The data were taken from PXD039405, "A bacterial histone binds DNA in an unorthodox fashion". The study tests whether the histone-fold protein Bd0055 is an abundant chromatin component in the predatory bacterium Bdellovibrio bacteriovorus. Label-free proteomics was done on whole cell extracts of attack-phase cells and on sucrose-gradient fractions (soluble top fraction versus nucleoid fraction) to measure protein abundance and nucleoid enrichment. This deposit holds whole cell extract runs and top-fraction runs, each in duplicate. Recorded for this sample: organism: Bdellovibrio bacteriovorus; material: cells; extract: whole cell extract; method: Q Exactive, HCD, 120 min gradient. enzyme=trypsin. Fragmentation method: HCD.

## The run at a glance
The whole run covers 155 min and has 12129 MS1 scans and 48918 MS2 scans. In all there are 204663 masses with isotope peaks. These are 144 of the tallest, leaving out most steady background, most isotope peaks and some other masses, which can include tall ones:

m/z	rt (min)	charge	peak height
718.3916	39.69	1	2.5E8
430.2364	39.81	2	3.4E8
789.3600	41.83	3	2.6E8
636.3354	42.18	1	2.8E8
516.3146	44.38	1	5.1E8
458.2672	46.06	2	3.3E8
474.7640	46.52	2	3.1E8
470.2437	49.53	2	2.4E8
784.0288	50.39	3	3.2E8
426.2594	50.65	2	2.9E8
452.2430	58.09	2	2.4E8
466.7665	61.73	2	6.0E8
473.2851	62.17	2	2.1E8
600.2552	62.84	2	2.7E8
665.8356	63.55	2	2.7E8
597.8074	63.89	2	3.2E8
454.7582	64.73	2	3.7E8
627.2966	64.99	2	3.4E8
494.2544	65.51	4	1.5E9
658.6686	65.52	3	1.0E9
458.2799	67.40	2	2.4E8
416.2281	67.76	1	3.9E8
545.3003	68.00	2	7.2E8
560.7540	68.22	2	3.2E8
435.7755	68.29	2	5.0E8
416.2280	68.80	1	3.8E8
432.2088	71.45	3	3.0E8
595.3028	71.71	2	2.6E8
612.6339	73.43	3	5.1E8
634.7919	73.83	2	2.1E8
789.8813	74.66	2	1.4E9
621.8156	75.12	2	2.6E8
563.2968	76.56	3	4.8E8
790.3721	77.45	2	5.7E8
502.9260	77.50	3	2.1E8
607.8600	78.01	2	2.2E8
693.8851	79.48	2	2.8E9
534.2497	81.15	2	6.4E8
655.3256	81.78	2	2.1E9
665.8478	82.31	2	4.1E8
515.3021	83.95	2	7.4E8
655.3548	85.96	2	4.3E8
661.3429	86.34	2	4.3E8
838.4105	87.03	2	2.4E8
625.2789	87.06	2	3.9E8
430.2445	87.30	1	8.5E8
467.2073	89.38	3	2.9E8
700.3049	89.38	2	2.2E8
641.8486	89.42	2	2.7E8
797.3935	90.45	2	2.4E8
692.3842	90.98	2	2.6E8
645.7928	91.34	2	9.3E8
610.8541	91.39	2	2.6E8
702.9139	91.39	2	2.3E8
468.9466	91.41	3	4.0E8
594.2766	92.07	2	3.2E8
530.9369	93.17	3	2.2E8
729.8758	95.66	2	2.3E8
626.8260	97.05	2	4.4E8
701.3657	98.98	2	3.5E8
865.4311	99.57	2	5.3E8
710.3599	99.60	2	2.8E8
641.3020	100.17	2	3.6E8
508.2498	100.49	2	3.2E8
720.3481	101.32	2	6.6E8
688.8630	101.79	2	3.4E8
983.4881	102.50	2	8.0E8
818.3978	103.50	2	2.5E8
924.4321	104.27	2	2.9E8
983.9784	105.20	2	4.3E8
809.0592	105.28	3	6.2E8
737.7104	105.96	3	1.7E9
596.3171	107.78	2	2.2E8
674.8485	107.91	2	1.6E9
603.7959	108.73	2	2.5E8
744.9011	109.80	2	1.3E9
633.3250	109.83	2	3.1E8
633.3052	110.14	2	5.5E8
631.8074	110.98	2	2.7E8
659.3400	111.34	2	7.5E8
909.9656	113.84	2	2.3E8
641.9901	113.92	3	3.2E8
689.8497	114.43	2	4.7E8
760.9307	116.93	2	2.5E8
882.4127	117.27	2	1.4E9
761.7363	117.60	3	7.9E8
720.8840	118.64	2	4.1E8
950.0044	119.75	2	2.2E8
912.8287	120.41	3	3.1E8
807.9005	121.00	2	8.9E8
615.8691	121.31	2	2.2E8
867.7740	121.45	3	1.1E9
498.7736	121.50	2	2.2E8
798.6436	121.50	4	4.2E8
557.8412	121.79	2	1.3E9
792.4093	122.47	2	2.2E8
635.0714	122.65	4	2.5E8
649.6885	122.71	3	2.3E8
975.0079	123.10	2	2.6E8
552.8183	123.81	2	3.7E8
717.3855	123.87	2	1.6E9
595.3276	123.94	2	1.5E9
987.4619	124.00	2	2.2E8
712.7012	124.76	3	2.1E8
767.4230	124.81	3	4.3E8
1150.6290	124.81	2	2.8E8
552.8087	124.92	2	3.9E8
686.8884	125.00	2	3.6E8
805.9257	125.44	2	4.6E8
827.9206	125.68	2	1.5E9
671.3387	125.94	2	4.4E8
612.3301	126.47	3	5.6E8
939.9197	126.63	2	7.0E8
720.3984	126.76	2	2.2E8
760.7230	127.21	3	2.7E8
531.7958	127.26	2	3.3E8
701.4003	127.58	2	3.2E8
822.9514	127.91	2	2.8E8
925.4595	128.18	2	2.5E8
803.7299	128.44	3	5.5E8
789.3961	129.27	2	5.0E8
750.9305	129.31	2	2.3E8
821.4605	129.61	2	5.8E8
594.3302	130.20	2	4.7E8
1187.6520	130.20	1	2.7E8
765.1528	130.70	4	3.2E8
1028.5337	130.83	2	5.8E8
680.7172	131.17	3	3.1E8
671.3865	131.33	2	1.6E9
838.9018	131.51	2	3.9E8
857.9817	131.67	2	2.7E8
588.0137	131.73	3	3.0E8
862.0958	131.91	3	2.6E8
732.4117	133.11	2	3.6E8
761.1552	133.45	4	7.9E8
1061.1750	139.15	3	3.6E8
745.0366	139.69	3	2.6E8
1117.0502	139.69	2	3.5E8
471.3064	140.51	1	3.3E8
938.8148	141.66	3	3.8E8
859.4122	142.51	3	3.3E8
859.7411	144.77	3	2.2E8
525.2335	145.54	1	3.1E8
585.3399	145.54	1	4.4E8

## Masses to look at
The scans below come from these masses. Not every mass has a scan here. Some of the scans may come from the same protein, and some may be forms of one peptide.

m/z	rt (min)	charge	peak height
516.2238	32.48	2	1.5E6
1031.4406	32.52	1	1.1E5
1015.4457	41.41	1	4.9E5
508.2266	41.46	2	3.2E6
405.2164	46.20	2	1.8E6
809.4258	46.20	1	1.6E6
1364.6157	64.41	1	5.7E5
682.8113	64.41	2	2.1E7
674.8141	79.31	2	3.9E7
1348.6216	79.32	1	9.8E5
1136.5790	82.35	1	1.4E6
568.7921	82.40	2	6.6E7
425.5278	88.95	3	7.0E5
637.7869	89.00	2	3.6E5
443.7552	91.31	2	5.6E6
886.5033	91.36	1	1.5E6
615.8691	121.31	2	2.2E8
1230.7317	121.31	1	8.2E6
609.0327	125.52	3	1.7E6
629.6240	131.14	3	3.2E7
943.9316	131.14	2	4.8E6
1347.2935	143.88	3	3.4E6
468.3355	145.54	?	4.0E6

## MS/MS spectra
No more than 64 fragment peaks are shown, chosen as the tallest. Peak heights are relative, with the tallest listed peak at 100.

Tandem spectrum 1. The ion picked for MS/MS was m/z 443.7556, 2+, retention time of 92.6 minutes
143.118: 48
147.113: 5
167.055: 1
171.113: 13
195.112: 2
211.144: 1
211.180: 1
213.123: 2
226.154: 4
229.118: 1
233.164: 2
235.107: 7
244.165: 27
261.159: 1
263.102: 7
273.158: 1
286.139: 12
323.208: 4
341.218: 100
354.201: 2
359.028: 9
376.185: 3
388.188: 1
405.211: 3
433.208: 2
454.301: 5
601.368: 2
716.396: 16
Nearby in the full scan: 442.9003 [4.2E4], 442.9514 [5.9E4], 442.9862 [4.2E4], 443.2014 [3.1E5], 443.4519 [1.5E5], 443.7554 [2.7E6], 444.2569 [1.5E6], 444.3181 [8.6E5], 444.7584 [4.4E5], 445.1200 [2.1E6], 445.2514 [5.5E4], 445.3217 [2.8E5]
Hits:
1. GLDFIPPK	almost certain
Matched peaks:
143.118: 48 = a2
147.113: 5 = y1
167.055: 1 = none
171.113: 13 = b2
195.112: 2 = internal PP
211.144: 1 = internal IP
211.180: 1 = none
213.123: 2 = none
226.154: 4 = y2-H2O
229.118: 1 = internal LD
233.164: 2 = internal FI-CO
235.107: 7 = internal DF-CO
244.165: 27 = y2
261.159: 1 = internal FI
263.102: 7 = internal DF
273.158: 1 = none
286.139: 12 = b3
323.208: 4 = y3-H2O
341.218: 100 = y3
354.201: 2 = none
359.028: 9 = none
376.185: 3 = internal LDF
388.188: 1 = none
405.211: 3 = a4
433.208: 2 = b4
454.301: 5 = y4
601.368: 2 = y5
716.396: 16 = y6

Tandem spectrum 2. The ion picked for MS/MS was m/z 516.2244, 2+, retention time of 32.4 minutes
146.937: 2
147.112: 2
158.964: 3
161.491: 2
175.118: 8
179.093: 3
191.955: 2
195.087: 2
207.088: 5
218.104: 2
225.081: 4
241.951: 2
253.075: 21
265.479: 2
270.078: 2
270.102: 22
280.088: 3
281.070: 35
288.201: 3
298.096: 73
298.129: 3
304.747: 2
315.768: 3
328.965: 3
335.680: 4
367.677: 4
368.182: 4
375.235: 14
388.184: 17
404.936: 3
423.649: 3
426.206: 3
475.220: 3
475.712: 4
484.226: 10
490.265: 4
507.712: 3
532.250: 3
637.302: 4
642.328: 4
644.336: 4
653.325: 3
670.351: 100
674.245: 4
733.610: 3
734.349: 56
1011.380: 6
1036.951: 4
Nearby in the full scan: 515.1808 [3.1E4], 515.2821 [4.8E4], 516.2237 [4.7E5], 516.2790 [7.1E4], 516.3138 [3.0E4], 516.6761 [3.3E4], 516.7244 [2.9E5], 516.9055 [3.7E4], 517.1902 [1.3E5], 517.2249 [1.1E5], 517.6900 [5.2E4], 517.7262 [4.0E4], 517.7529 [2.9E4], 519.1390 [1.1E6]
Hits:
1. C[Carbamidomethyl]HPM[Oxidation]DSIR	almost certain
Matched peaks:
146.937: 2 = none
147.112: 2 = none
158.964: 3 = none
161.491: 2 = none
175.118: 8 = y1
179.093: 3 = none
191.955: 2 = none
195.087: 2 = none
207.088: 5 = none
218.104: 2 = none
225.081: 4 = none
241.951: 2 = none
253.075: 21 = none
265.479: 2 = none
270.078: 2 = none
270.102: 22 = a2
280.088: 3 = b2-H2O
281.070: 35 = none
288.201: 3 = y2
298.096: 73 = b2
298.129: 3 = none
304.747: 2 = none
315.768: 3 = none
328.965: 3 = none
335.680: 4 = y6-CH4SO²⁺
367.677: 4 = y6²⁺
368.182: 4 = none
375.235: 14 = y3
388.184: 17 = none
404.936: 3 = none
423.649: 3 = none
426.206: 3 = none
475.220: 3 = none
475.712: 4 = none
484.226: 10 = p-CH4SO²⁺
490.265: 4 = y4
507.712: 3 = p-NH3²⁺
532.250: 3 = none
637.302: 4 = y5
642.328: 4 = none
644.336: 4 = none
653.325: 3 = none
670.351: 100 = y6-CH4SO
674.245: 4 = none
733.610: 3 = none
734.349: 56 = y6
1011.380: 6 = none
1036.951: 4 = none

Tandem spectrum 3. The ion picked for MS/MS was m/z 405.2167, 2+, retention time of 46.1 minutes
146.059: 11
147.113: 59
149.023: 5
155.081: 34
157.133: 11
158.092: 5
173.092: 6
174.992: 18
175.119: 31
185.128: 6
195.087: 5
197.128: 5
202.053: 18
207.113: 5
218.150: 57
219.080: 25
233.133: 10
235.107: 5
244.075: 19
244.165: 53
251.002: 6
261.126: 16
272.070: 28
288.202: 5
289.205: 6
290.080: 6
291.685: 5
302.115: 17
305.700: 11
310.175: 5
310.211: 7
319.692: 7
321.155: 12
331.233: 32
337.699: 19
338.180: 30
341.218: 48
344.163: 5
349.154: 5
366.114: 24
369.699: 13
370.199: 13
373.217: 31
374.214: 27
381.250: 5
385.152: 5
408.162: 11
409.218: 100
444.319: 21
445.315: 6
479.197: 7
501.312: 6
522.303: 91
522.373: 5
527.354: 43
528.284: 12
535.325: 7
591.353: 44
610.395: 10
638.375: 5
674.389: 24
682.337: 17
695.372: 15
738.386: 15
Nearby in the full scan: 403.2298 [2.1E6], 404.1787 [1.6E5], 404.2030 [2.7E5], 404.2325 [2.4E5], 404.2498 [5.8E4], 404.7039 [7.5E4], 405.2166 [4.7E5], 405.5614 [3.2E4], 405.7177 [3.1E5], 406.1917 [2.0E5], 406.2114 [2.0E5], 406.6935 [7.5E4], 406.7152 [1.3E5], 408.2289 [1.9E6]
Hits:
1. AM[Oxidation]M[Oxidation]LLAK	almost certain
Matched peaks:
146.059: 11 = none
147.113: 59 = y1
149.023: 5 = none
155.081: 34 = b2-CH4SO
157.133: 11 = none
158.092: 5 = none
173.092: 6 = none
174.992: 18 = none
175.119: 31 = none
185.128: 6 = none
195.087: 5 = none
197.128: 5 = none
202.053: 18 = none
207.113: 5 = none
218.150: 57 = y2
219.080: 25 = b2
233.133: 10 = none
235.107: 5 = none
244.075: 19 = none
244.165: 53 = none
251.002: 6 = none
261.126: 16 = none
272.070: 28 = none
288.202: 5 = none
289.205: 6 = none
290.080: 6 = none
291.685: 5 = none
302.115: 17 = b3-CH4SO
305.700: 11 = none
310.175: 5 = none
310.211: 7 = none
319.692: 7 = none
321.155: 12 = none
331.233: 32 = y3
337.699: 19 = y6-CH4SO²⁺
338.180: 30 = none
341.218: 48 = none
344.163: 5 = none
349.154: 5 = none
366.114: 24 = b3
369.699: 13 = y6²⁺
370.199: 13 = none
373.217: 31 = p-CH4SO²⁺
374.214: 27 = none
381.250: 5 = none
385.152: 5 = none
408.162: 11 = internal M[Oxidation]M[Oxidation]L
409.218: 100 = none
444.319: 21 = y4
445.315: 6 = none
479.197: 7 = b4
501.312: 6 = none
522.303: 91 = none
522.373: 5 = none
527.354: 43 = y5-CH4SO
528.284: 12 = b5-CH4SO
535.325: 7 = none
591.353: 44 = y5
610.395: 10 = none
638.375: 5 = none
674.389: 24 = y6-CH4SO
682.337: 17 = none
695.372: 15 = none
738.386: 15 = y6

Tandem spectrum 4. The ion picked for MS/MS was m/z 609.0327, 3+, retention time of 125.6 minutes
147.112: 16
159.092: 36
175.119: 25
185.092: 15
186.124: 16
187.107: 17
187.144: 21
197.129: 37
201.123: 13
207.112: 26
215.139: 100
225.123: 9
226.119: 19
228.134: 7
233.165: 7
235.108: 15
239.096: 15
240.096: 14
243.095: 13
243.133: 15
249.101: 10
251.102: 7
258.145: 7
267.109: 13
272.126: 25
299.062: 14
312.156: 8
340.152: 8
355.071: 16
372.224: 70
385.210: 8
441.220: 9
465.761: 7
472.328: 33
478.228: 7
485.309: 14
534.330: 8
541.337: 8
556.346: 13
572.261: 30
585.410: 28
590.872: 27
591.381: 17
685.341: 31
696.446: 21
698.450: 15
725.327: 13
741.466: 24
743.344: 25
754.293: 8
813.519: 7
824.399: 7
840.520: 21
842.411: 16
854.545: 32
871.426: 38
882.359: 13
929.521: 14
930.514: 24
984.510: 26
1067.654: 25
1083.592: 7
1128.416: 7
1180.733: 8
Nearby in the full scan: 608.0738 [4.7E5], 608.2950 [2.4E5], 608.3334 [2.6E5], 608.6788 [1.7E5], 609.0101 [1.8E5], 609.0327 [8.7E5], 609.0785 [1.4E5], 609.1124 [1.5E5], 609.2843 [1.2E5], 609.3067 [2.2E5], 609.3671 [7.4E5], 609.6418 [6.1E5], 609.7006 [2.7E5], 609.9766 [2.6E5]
Hits:
1. EISTTLLNVIK[Carbamidomethyl]ALPQK	highly likely
Matched peaks:
147.112: 16 = y1
159.092: 36 = none
175.119: 25 = none
185.092: 15 = none
186.124: 16 = none
187.107: 17 = none
187.144: 21 = none
197.129: 37 = none
201.123: 13 = none
207.112: 26 = none
215.139: 100 = a2
225.123: 9 = b2-H2O
226.119: 19 = none
228.134: 7 = none
233.165: 7 = none
235.108: 15 = none
239.096: 15 = none
240.096: 14 = none
243.095: 13 = none
243.133: 15 = b2
249.101: 10 = none
251.102: 7 = none
258.145: 7 = y2-NH3
267.109: 13 = none
272.126: 25 = none
299.062: 14 = none
312.156: 8 = b3-H2O
340.152: 8 = none
355.071: 16 = none
372.224: 70 = y3
385.210: 8 = none
441.220: 9 = none
465.761: 7 = none
472.328: 33 = none
478.228: 7 = none
485.309: 14 = y4
534.330: 8 = y9²⁺
541.337: 8 = none
556.346: 13 = y5
572.261: 30 = none
585.410: 28 = none
590.872: 27 = y10²⁺
591.381: 17 = none
685.341: 31 = none
696.446: 21 = none
698.450: 15 = none
725.327: 13 = none
741.466: 24 = y6
743.344: 25 = none
754.293: 8 = none
813.519: 7 = none
824.399: 7 = none
840.520: 21 = none
842.411: 16 = none
854.545: 32 = y7
871.426: 38 = none
882.359: 13 = none
929.521: 14 = none
930.514: 24 = none
984.510: 26 = none
1067.654: 25 = y9
1083.592: 7 = none
1128.416: 7 = none
1180.733: 8 = y10

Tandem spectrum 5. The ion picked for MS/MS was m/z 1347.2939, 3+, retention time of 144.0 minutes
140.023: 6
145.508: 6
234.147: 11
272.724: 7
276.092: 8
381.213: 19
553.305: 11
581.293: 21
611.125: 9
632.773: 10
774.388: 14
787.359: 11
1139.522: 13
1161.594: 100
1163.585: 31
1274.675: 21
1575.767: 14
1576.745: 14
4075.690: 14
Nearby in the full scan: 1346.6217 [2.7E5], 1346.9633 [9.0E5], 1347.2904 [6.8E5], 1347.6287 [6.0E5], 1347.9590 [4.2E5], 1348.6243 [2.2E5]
Hits:
1. GYPVQDLAENC[Carbamidomethyl]SFEEVAFLMYN[Deamidated]GELPNAGQLAEFSK at M+1	about even
2. GYPVQDLAENC[Carbamidomethyl]SFEEVAFLMYNGELPNAGQLAEFSK at M+2	less likely
Matched peaks, assuming the first:
140.023: 6 = none
145.508: 6 = none
234.147: 11 = y2
272.724: 7 = none
276.092: 8 = none
381.213: 19 = y3
553.305: 11 = none
581.293: 21 = y5
611.125: 9 = none
632.773: 10 = none
774.388: 14 = none
787.359: 11 = none
1139.522: 13 = none
1161.594: 100 = y11
1163.585: 31 = none
1274.675: 21 = y12
1575.767: 14 = y15
1576.745: 14 = none
4075.690: 14 = none

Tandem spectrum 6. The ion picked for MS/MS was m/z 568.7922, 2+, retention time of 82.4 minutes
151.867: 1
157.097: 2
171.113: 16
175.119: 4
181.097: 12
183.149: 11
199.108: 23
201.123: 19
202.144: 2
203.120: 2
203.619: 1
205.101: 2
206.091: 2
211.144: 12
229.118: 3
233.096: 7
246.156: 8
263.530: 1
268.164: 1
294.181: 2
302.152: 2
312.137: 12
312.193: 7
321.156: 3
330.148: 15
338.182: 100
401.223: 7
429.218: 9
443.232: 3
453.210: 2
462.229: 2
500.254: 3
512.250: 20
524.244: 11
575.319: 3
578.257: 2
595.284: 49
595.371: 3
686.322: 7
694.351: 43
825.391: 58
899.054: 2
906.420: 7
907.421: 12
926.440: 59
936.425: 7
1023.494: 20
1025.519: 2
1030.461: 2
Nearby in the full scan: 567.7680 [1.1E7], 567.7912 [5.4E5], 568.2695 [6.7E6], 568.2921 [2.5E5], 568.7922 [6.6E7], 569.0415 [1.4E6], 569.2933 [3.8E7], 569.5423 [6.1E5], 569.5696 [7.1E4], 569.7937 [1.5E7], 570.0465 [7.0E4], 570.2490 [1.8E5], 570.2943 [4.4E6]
Hits:
1. IPTMVAADYR	almost certain
Matched peaks:
151.867: 1 = none
157.097: 2 = none
171.113: 16 = internal VA
175.119: 4 = y1
181.097: 12 = internal PT-H2O
183.149: 11 = a2
199.108: 23 = internal PT
201.123: 19 = none
202.144: 2 = none
203.120: 2 = none
203.619: 1 = none
205.101: 2 = internal TM-CO
206.091: 2 = none
211.144: 12 = b2
229.118: 3 = none
233.096: 7 = internal TM
246.156: 8 = none
263.530: 1 = none
268.164: 1 = none
294.181: 2 = b3-H2O
302.152: 2 = internal MVA
312.137: 12 = internal PTM-H2O
312.193: 7 = b3
321.156: 3 = y2-NH3
330.148: 15 = internal PTM
338.182: 100 = y2
401.223: 7 = none
429.218: 9 = internal PTMV
443.232: 3 = b4
453.210: 2 = y3
462.229: 2 = none
500.254: 3 = internal PTMVA
512.250: 20 = y9²⁺
524.244: 11 = y4
575.319: 3 = none
578.257: 2 = y5-NH3
595.284: 49 = y5
595.371: 3 = none
686.322: 7 = none
694.351: 43 = y6
825.391: 58 = y7
899.054: 2 = none
906.420: 7 = none
907.421: 12 = none
926.440: 59 = y8
936.425: 7 = none
1023.494: 20 = y9
1025.519: 2 = none
1030.461: 2 = none

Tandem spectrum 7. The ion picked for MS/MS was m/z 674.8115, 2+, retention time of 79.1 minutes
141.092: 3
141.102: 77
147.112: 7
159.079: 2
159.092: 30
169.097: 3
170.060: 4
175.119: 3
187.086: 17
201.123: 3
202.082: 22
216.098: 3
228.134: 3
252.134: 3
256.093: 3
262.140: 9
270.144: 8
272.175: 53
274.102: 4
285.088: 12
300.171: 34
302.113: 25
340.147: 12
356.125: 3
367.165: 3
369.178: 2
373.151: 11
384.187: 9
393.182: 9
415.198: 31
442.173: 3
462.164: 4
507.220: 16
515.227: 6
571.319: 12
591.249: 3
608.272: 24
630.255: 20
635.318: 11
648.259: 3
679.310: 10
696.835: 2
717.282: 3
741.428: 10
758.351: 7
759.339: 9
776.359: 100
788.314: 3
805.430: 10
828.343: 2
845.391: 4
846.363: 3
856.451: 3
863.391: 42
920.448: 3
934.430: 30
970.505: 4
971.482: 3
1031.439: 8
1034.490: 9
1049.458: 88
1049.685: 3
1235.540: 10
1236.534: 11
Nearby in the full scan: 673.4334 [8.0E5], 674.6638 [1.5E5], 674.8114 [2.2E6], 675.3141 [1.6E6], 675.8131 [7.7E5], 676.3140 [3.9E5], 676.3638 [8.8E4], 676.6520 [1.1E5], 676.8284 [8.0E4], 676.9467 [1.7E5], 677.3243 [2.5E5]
Hits:
1. IWDASPATNMDK	almost certain
Matched peaks:
141.092: 3 = none
141.102: 77 = internal PA-CO
147.112: 7 = y1
159.079: 2 = none
159.092: 30 = imm. W
169.097: 3 = internal PA
170.060: 4 = none
175.119: 3 = none
187.086: 17 = none
201.123: 3 = none
202.082: 22 = none
216.098: 3 = internal TN
228.134: 3 = none
252.134: 3 = internal PAT-H2O
256.093: 3 = internal DAS-H2O
262.140: 9 = y2
270.144: 8 = internal PAT
272.175: 53 = a2
274.102: 4 = internal DAS
285.088: 12 = none
300.171: 34 = b2
302.113: 25 = internal WD
340.147: 12 = none
356.125: 3 = none
367.165: 3 = none
369.178: 2 = none
373.151: 11 = internal WDA
384.187: 9 = internal PATN
393.182: 9 = y3
415.198: 31 = b3
442.173: 3 = none
462.164: 4 = internal TNMD
507.220: 16 = y4
515.227: 6 = internal PATNM
571.319: 12 = none
591.249: 3 = y5-NH3
608.272: 24 = y5
630.255: 20 = internal PATNMD
635.318: 11 = none
648.259: 3 = none
679.310: 10 = y6
696.835: 2 = none
717.282: 3 = none
741.428: 10 = none
758.351: 7 = y7-H2O
759.339: 9 = y7-NH3
776.359: 100 = y7
788.314: 3 = none
805.430: 10 = none
828.343: 2 = none
845.391: 4 = y8-H2O
846.363: 3 = y8-NH3
856.451: 3 = none
863.391: 42 = y8
920.448: 3 = none
934.430: 30 = y9
970.505: 4 = none
971.482: 3 = none
1031.439: 8 = y10-H2O
1034.490: 9 = none
1049.458: 88 = y10
1049.685: 3 = none
1235.540: 10 = y11
1236.534: 11 = y11 M+1
Likely co-fragmented peptide: SNLNDGIELM[Oxidation]AR (2+), giving y1 175.12, b2 202.08, y5 635.32, y7 805.43, y8 920.45, y9 1034.49

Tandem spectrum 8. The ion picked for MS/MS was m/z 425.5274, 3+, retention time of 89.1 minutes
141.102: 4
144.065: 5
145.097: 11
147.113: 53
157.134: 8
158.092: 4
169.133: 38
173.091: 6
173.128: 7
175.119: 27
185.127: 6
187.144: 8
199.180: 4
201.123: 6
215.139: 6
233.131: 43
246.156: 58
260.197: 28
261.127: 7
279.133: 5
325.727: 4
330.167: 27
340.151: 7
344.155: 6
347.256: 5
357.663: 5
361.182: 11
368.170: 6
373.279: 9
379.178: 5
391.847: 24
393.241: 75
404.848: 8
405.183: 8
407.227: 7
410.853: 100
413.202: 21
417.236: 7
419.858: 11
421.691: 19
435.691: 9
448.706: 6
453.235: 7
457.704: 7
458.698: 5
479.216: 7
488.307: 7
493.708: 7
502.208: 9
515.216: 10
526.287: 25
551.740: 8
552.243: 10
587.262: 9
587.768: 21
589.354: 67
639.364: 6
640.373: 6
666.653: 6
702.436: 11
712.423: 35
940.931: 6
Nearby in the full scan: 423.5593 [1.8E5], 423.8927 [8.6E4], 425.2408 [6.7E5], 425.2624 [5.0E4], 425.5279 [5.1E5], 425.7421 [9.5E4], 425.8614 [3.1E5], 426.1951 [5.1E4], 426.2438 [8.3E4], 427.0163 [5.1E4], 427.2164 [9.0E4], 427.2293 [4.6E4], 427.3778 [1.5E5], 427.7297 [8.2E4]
Hits:
1. TAVSFLGAEDAR with a calcium ion in place of two protons (+37.947 Da) (unlocalised)	highly likely
Matched peaks:
141.102: 4 = none
144.065: 5 = none
145.097: 11 = a2
147.113: 53 = none
157.134: 8 = none
158.092: 4 = y1-NH3
169.133: 38 = none
173.091: 6 = b2
173.128: 7 = none
175.119: 27 = y1
185.127: 6 = none
187.144: 8 = none
199.180: 4 = none
201.123: 6 = none
215.139: 6 = none
233.131: 43 = none
246.156: 58 = y2
260.197: 28 = none
261.127: 7 = none
279.133: 5 = none
325.727: 4 = none
330.167: 27 = none
340.151: 7 = none
344.155: 6 = y3-NH3
347.256: 5 = none
357.663: 5 = none
361.182: 11 = y3
368.170: 6 = none
373.279: 9 = none
379.178: 5 = none
391.847: 24 = y11³⁺
393.241: 75 = none
404.848: 8 = none
405.183: 8 = none
407.227: 7 = none
410.853: 100 = none
413.202: 21 = none
417.236: 7 = none
419.858: 11 = none
421.691: 19 = none
435.691: 9 = none
448.706: 6 = none
453.235: 7 = none
457.704: 7 = none
458.698: 5 = y8²⁺
479.216: 7 = none
488.307: 7 = none
493.708: 7 = none
502.208: 9 = y9²⁺
515.216: 10 = none
526.287: 25 = none
551.740: 8 = y10²⁺
552.243: 10 = y10²⁺ M+1
587.262: 9 = y11²⁺
587.768: 21 = none
589.354: 67 = none
639.364: 6 = none
640.373: 6 = none
666.653: 6 = none
702.436: 11 = none
712.423: 35 = none
940.931: 6 = none

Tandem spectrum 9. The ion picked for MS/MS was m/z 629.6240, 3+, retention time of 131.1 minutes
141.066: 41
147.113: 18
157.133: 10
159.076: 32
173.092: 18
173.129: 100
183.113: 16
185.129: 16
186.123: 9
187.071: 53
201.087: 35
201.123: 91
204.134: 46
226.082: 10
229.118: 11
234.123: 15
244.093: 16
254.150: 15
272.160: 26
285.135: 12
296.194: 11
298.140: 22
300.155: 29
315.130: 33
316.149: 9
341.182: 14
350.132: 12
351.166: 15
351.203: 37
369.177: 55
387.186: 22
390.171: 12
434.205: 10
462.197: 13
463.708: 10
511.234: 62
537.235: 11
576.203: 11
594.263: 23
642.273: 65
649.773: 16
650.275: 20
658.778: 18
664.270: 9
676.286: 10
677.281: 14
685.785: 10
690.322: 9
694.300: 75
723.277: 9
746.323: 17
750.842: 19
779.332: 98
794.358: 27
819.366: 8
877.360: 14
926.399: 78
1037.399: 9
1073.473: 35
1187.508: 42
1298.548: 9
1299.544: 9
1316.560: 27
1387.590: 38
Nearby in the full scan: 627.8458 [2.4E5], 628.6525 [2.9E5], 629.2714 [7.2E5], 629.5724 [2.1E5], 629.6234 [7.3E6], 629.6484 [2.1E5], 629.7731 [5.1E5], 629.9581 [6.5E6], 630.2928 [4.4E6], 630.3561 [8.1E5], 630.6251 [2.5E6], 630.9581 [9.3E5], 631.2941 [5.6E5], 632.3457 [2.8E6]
Hits:
1. ADLSIAENFFHMC[Carbamidomethyl]FGK	almost certain
Matched peaks:
141.066: 41 = none
147.113: 18 = y1
157.133: 10 = internal IA-CO
159.076: 32 = a2
173.092: 18 = internal AE-CO
173.129: 100 = internal LS-CO
183.113: 16 = internal LS-H2O
185.129: 16 = internal IA
186.123: 9 = y2-H2O
187.071: 53 = b2
201.087: 35 = internal AE
201.123: 91 = internal LS
204.134: 46 = y2
226.082: 10 = internal EN-H2O
229.118: 11 = internal DL
234.123: 15 = none
244.093: 16 = internal EN
254.150: 15 = none
272.160: 26 = a3
285.135: 12 = internal FH
296.194: 11 = none
298.140: 22 = internal DLS-H2O
300.155: 29 = b3
315.130: 33 = internal AEN
316.149: 9 = internal DLS
341.182: 14 = none
350.132: 12 = none
351.166: 15 = none
351.203: 37 = y3
369.177: 55 = b4-H2O
387.186: 22 = b4
390.171: 12 = y6²⁺
434.205: 10 = none
462.197: 13 = internal AENF
463.708: 10 = y7²⁺
511.234: 62 = y4
537.235: 11 = y8²⁺
576.203: 11 = internal FHMC[Carbamidomethyl]
594.263: 23 = y9²⁺
642.273: 65 = y5
649.773: 16 = y10-H2O²⁺
650.275: 20 = y10-NH3²⁺
658.778: 18 = y10²⁺
664.270: 9 = none
676.286: 10 = none
677.281: 14 = none
685.785: 10 = y11-NH3²⁺
690.322: 9 = none
694.300: 75 = y11²⁺
723.277: 9 = none
746.323: 17 = none
750.842: 19 = y12²⁺
779.332: 98 = y6
794.358: 27 = y13²⁺
819.366: 8 = none
877.360: 14 = none
926.399: 78 = y7
1037.399: 9 = none
1073.473: 35 = y8
1187.508: 42 = y9
1298.548: 9 = y10-H2O
1299.544: 9 = y10-H2O M+1
1316.560: 27 = y10
1387.590: 38 = y11

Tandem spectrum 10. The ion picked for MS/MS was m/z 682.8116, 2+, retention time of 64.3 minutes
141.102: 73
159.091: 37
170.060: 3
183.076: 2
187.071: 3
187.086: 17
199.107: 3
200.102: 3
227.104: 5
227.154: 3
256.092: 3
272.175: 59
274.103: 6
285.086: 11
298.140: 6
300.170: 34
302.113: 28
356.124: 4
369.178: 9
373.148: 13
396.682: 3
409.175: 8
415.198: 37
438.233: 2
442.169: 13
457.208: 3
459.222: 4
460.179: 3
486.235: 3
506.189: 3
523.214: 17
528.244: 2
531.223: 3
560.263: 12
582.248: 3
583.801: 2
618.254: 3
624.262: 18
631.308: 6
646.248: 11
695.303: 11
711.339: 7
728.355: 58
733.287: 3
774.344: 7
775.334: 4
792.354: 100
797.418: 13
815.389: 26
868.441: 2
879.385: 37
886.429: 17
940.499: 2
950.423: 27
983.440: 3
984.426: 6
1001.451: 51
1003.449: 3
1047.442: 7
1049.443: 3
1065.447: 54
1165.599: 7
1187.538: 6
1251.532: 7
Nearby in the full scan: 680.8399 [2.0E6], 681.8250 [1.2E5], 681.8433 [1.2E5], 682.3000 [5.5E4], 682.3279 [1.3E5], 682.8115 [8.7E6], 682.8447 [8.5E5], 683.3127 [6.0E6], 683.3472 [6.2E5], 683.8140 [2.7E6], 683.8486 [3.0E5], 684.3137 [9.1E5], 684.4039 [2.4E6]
Against scan 7, this peptide measures about 16.00 Da heavier. Shared peaks include scan 7's b2 and b3. Shifted by that mass: scan 7's y3 to 409.18, y4 to 523.21, y5 to 624.26, y6 to 695.30, y7 to 792.35.
Hits:
1. IWDASPATNM[Oxidation]DK	almost certain
Matched peaks:
141.102: 73 = none
159.091: 37 = imm. W
170.060: 3 = none
183.076: 2 = none
187.071: 3 = internal DA
187.086: 17 = none
199.107: 3 = none
200.102: 3 = none
227.104: 5 = none
227.154: 3 = none
256.092: 3 = internal DAS-H2O
272.175: 59 = a2
274.103: 6 = internal DAS
285.086: 11 = none
298.140: 6 = none
300.170: 34 = b2
302.113: 28 = internal WD
356.124: 4 = none
369.178: 9 = none
373.148: 13 = internal WDA
396.682: 3 = y7²⁺
409.175: 8 = y3
415.198: 37 = b3
438.233: 2 = none
442.169: 13 = none
457.208: 3 = none
459.222: 4 = y4-CH4SO
460.179: 3 = internal WDAS
486.235: 3 = b4
506.189: 3 = y4-NH3
523.214: 17 = y4
528.244: 2 = none
531.223: 3 = internal PATNM[Oxidation]
560.263: 12 = y5-CH4SO
582.248: 3 = none
583.801: 2 = none
618.254: 3 = none
624.262: 18 = y5
631.308: 6 = none
646.248: 11 = internal PATNM[Oxidation]D
695.303: 11 = y6
711.339: 7 = none
728.355: 58 = y7-CH4SO
733.287: 3 = none
774.344: 7 = y7-H2O
775.334: 4 = y7-NH3
792.354: 100 = y7
797.418: 13 = none
815.389: 26 = y8-CH4SO
868.441: 2 = none
879.385: 37 = y8
886.429: 17 = y9-CH4SO
940.499: 2 = none
950.423: 27 = y9
983.440: 3 = none
984.426: 6 = none
1001.451: 51 = y10-CH4SO
1003.449: 3 = none
1047.442: 7 = y10-H2O
1049.443: 3 = none
1065.447: 54 = y10
1165.599: 7 = none
1187.538: 6 = y11-CH4SO
1251.532: 7 = y11

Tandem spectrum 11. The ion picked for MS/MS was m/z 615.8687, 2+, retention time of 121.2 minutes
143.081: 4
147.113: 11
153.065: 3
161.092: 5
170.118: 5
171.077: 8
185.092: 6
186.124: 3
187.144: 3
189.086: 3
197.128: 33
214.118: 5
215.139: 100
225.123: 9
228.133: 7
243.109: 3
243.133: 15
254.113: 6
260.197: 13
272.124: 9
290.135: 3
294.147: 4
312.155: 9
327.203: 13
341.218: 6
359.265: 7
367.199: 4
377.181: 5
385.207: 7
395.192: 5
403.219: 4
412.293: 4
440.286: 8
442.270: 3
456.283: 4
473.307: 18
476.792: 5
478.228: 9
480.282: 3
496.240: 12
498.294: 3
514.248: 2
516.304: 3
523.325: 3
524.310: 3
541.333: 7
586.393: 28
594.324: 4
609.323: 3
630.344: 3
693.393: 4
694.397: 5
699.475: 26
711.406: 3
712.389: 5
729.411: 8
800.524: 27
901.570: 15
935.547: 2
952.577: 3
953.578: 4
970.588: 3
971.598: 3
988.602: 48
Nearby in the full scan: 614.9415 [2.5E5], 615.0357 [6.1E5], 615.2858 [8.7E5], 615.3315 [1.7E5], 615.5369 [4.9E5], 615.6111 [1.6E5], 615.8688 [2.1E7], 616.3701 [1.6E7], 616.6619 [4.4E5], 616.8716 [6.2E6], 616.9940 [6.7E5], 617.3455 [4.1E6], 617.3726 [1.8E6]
Against scan 4, this peptide measures about 594.35 Da lighter. Shared peaks include that scan's b2 and y1. Shifted by that mass: that scan's y7 to 260.20 (y2 here), y9 to 473.31 (y4 here), y10 to 586.39 (y5 here).
Hits:
1. EISTTLLNVIK	almost certain
Matched peaks:
143.081: 4 = none
147.113: 11 = y1
153.065: 3 = none
161.092: 5 = internal ST-CO
170.118: 5 = none
171.077: 8 = internal ST-H2O
185.092: 6 = none
186.124: 3 = internal NV-CO
187.144: 3 = none
189.086: 3 = internal ST
197.128: 33 = none
214.118: 5 = internal NV
215.139: 100 = a2
225.123: 9 = b2-H2O
228.133: 7 = internal LN
243.109: 3 = none
243.133: 15 = b2
254.113: 6 = none
260.197: 13 = y2
272.124: 9 = internal STT-H2O
290.135: 3 = internal STT
294.147: 4 = none
312.155: 9 = b3-H2O
327.203: 13 = internal LNV
341.218: 6 = internal LLN
359.265: 7 = y3
367.199: 4 = none
377.181: 5 = none
385.207: 7 = none
395.192: 5 = none
403.219: 4 = internal ISTT
412.293: 4 = none
440.286: 8 = internal LLNV
442.270: 3 = none
456.283: 4 = y4-NH3
473.307: 18 = y4
476.792: 5 = none
478.228: 9 = none
480.282: 3 = none
496.240: 12 = none
498.294: 3 = none
514.248: 2 = b5-H2O
516.304: 3 = none
523.325: 3 = none
524.310: 3 = none
541.333: 7 = none
586.393: 28 = y5
594.324: 4 = none
609.323: 3 = none
630.344: 3 = none
693.393: 4 = none
694.397: 5 = none
699.475: 26 = y6
711.406: 3 = none
712.389: 5 = none
729.411: 8 = none
800.524: 27 = y7
901.570: 15 = y8
935.547: 2 = none
952.577: 3 = none
953.578: 4 = none
970.588: 3 = y9-H2O
971.598: 3 = y9-H2O M+1
988.602: 48 = y9

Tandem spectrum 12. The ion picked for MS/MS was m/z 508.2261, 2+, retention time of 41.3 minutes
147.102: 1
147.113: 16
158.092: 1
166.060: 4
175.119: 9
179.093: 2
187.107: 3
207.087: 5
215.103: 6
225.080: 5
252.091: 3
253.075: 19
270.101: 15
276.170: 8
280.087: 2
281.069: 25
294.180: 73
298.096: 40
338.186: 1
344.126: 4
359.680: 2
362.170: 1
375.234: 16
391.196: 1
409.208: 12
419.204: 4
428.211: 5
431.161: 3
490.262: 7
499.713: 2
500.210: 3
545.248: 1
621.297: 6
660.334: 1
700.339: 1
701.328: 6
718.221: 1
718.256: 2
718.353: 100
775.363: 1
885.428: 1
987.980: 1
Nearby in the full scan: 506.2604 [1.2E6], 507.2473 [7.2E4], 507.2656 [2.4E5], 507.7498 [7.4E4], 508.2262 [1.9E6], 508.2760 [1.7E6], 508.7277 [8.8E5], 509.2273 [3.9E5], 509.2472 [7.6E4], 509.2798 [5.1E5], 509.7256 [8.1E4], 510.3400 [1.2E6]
Against scan 2, this peptide measures about 16.00 Da lighter. The peaks in common include that scan's b2, y1, y3 and y4. Shifted by that mass, divided by the ion's charge: scan 2's y5 to 621.30, y6 to 718.35, y6²⁺ to 359.68.
Hits:
1. C[Carbamidomethyl]HPMDSIR	almost certain
Matched peaks:
147.102: 1 = none
147.113: 16 = none
158.092: 1 = y1-NH3
166.060: 4 = none
175.119: 9 = y1
179.093: 2 = none
187.107: 3 = none
207.087: 5 = none
215.103: 6 = none
225.080: 5 = none
252.091: 3 = none
253.075: 19 = none
270.101: 15 = a2
276.170: 8 = none
280.087: 2 = b2-H2O
281.069: 25 = none
294.180: 73 = none
298.096: 40 = b2
338.186: 1 = none
344.126: 4 = internal PMD
359.680: 2 = y6²⁺
362.170: 1 = none
375.234: 16 = y3
391.196: 1 = none
409.208: 12 = none
419.204: 4 = y7-H2O²⁺
428.211: 5 = y7²⁺
431.161: 3 = internal PMDS
490.262: 7 = y4
499.713: 2 = p-NH3²⁺
500.210: 3 = none
545.248: 1 = none
621.297: 6 = y5
660.334: 1 = none
700.339: 1 = y6-H2O
701.328: 6 = y6-NH3
718.221: 1 = none
718.256: 2 = none
718.353: 100 = y6
775.363: 1 = none
885.428: 1 = none
987.980: 1 = none

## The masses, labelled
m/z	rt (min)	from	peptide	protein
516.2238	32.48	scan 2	C[Carbamidomethyl]HPM[Oxidation]DSIR	cit
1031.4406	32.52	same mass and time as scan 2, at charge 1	C[Carbamidomethyl]HPM[Oxidation]DSIR	cit
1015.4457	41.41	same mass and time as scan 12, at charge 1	C[Carbamidomethyl]HPMDSIR	cit
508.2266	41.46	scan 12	C[Carbamidomethyl]HPMDSIR	cit
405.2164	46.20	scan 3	AM[Oxidation]M[Oxidation]LLAK	cit
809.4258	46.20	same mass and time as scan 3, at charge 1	AM[Oxidation]M[Oxidation]LLAK	cit
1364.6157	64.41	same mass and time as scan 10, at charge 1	IWDASPATNM[Oxidation]DK	cit
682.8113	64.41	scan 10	IWDASPATNM[Oxidation]DK	cit
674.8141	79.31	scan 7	IWDASPATNMDK	cit
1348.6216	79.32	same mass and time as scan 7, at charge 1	IWDASPATNMDK	cit
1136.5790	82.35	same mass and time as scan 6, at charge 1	IPTMVAADYR	cit
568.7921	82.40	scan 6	IPTMVAADYR	cit
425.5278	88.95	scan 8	TAVSFLGAEDAR with a calcium ion in place of two protons (+37.947 Da) (unlocalised)	cit
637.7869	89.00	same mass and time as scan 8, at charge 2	TAVSFLGAEDAR plus a calcium ion in place of two protons (+37.947 Da), site not determined	cit
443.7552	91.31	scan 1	GLDFIPPK	cit
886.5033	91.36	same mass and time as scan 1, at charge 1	GLDFIPPK	cit
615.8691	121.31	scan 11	EISTTLLNVIK	cit
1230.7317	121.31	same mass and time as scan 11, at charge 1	EISTTLLNVIK	cit
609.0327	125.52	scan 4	EISTTLLNVIK[Carbamidomethyl]ALPQK	cit
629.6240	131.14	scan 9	ADLSIAENFFHMC[Carbamidomethyl]FGK	cit
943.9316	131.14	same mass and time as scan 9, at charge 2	ADLSIAENFFHMC[Carbamidomethyl]FGK	cit
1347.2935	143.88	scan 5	GYPVQDLAENC[Carbamidomethyl]SFEEVAFLMYN[Deamidated]GELPNAGQLAEFSK at M+1 (only a guess)	cit, if the peptide is right
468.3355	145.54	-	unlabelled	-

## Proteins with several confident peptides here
- Scans 1, 2, 3, 4, 6, 7, 8, 9, 10, 11 and 12: 9 peptides of Citrate synthase (cit, Q6MK98). These scans cover residues 88-152 and 156-179 of its 388 residues. Scan 5 may belong here too.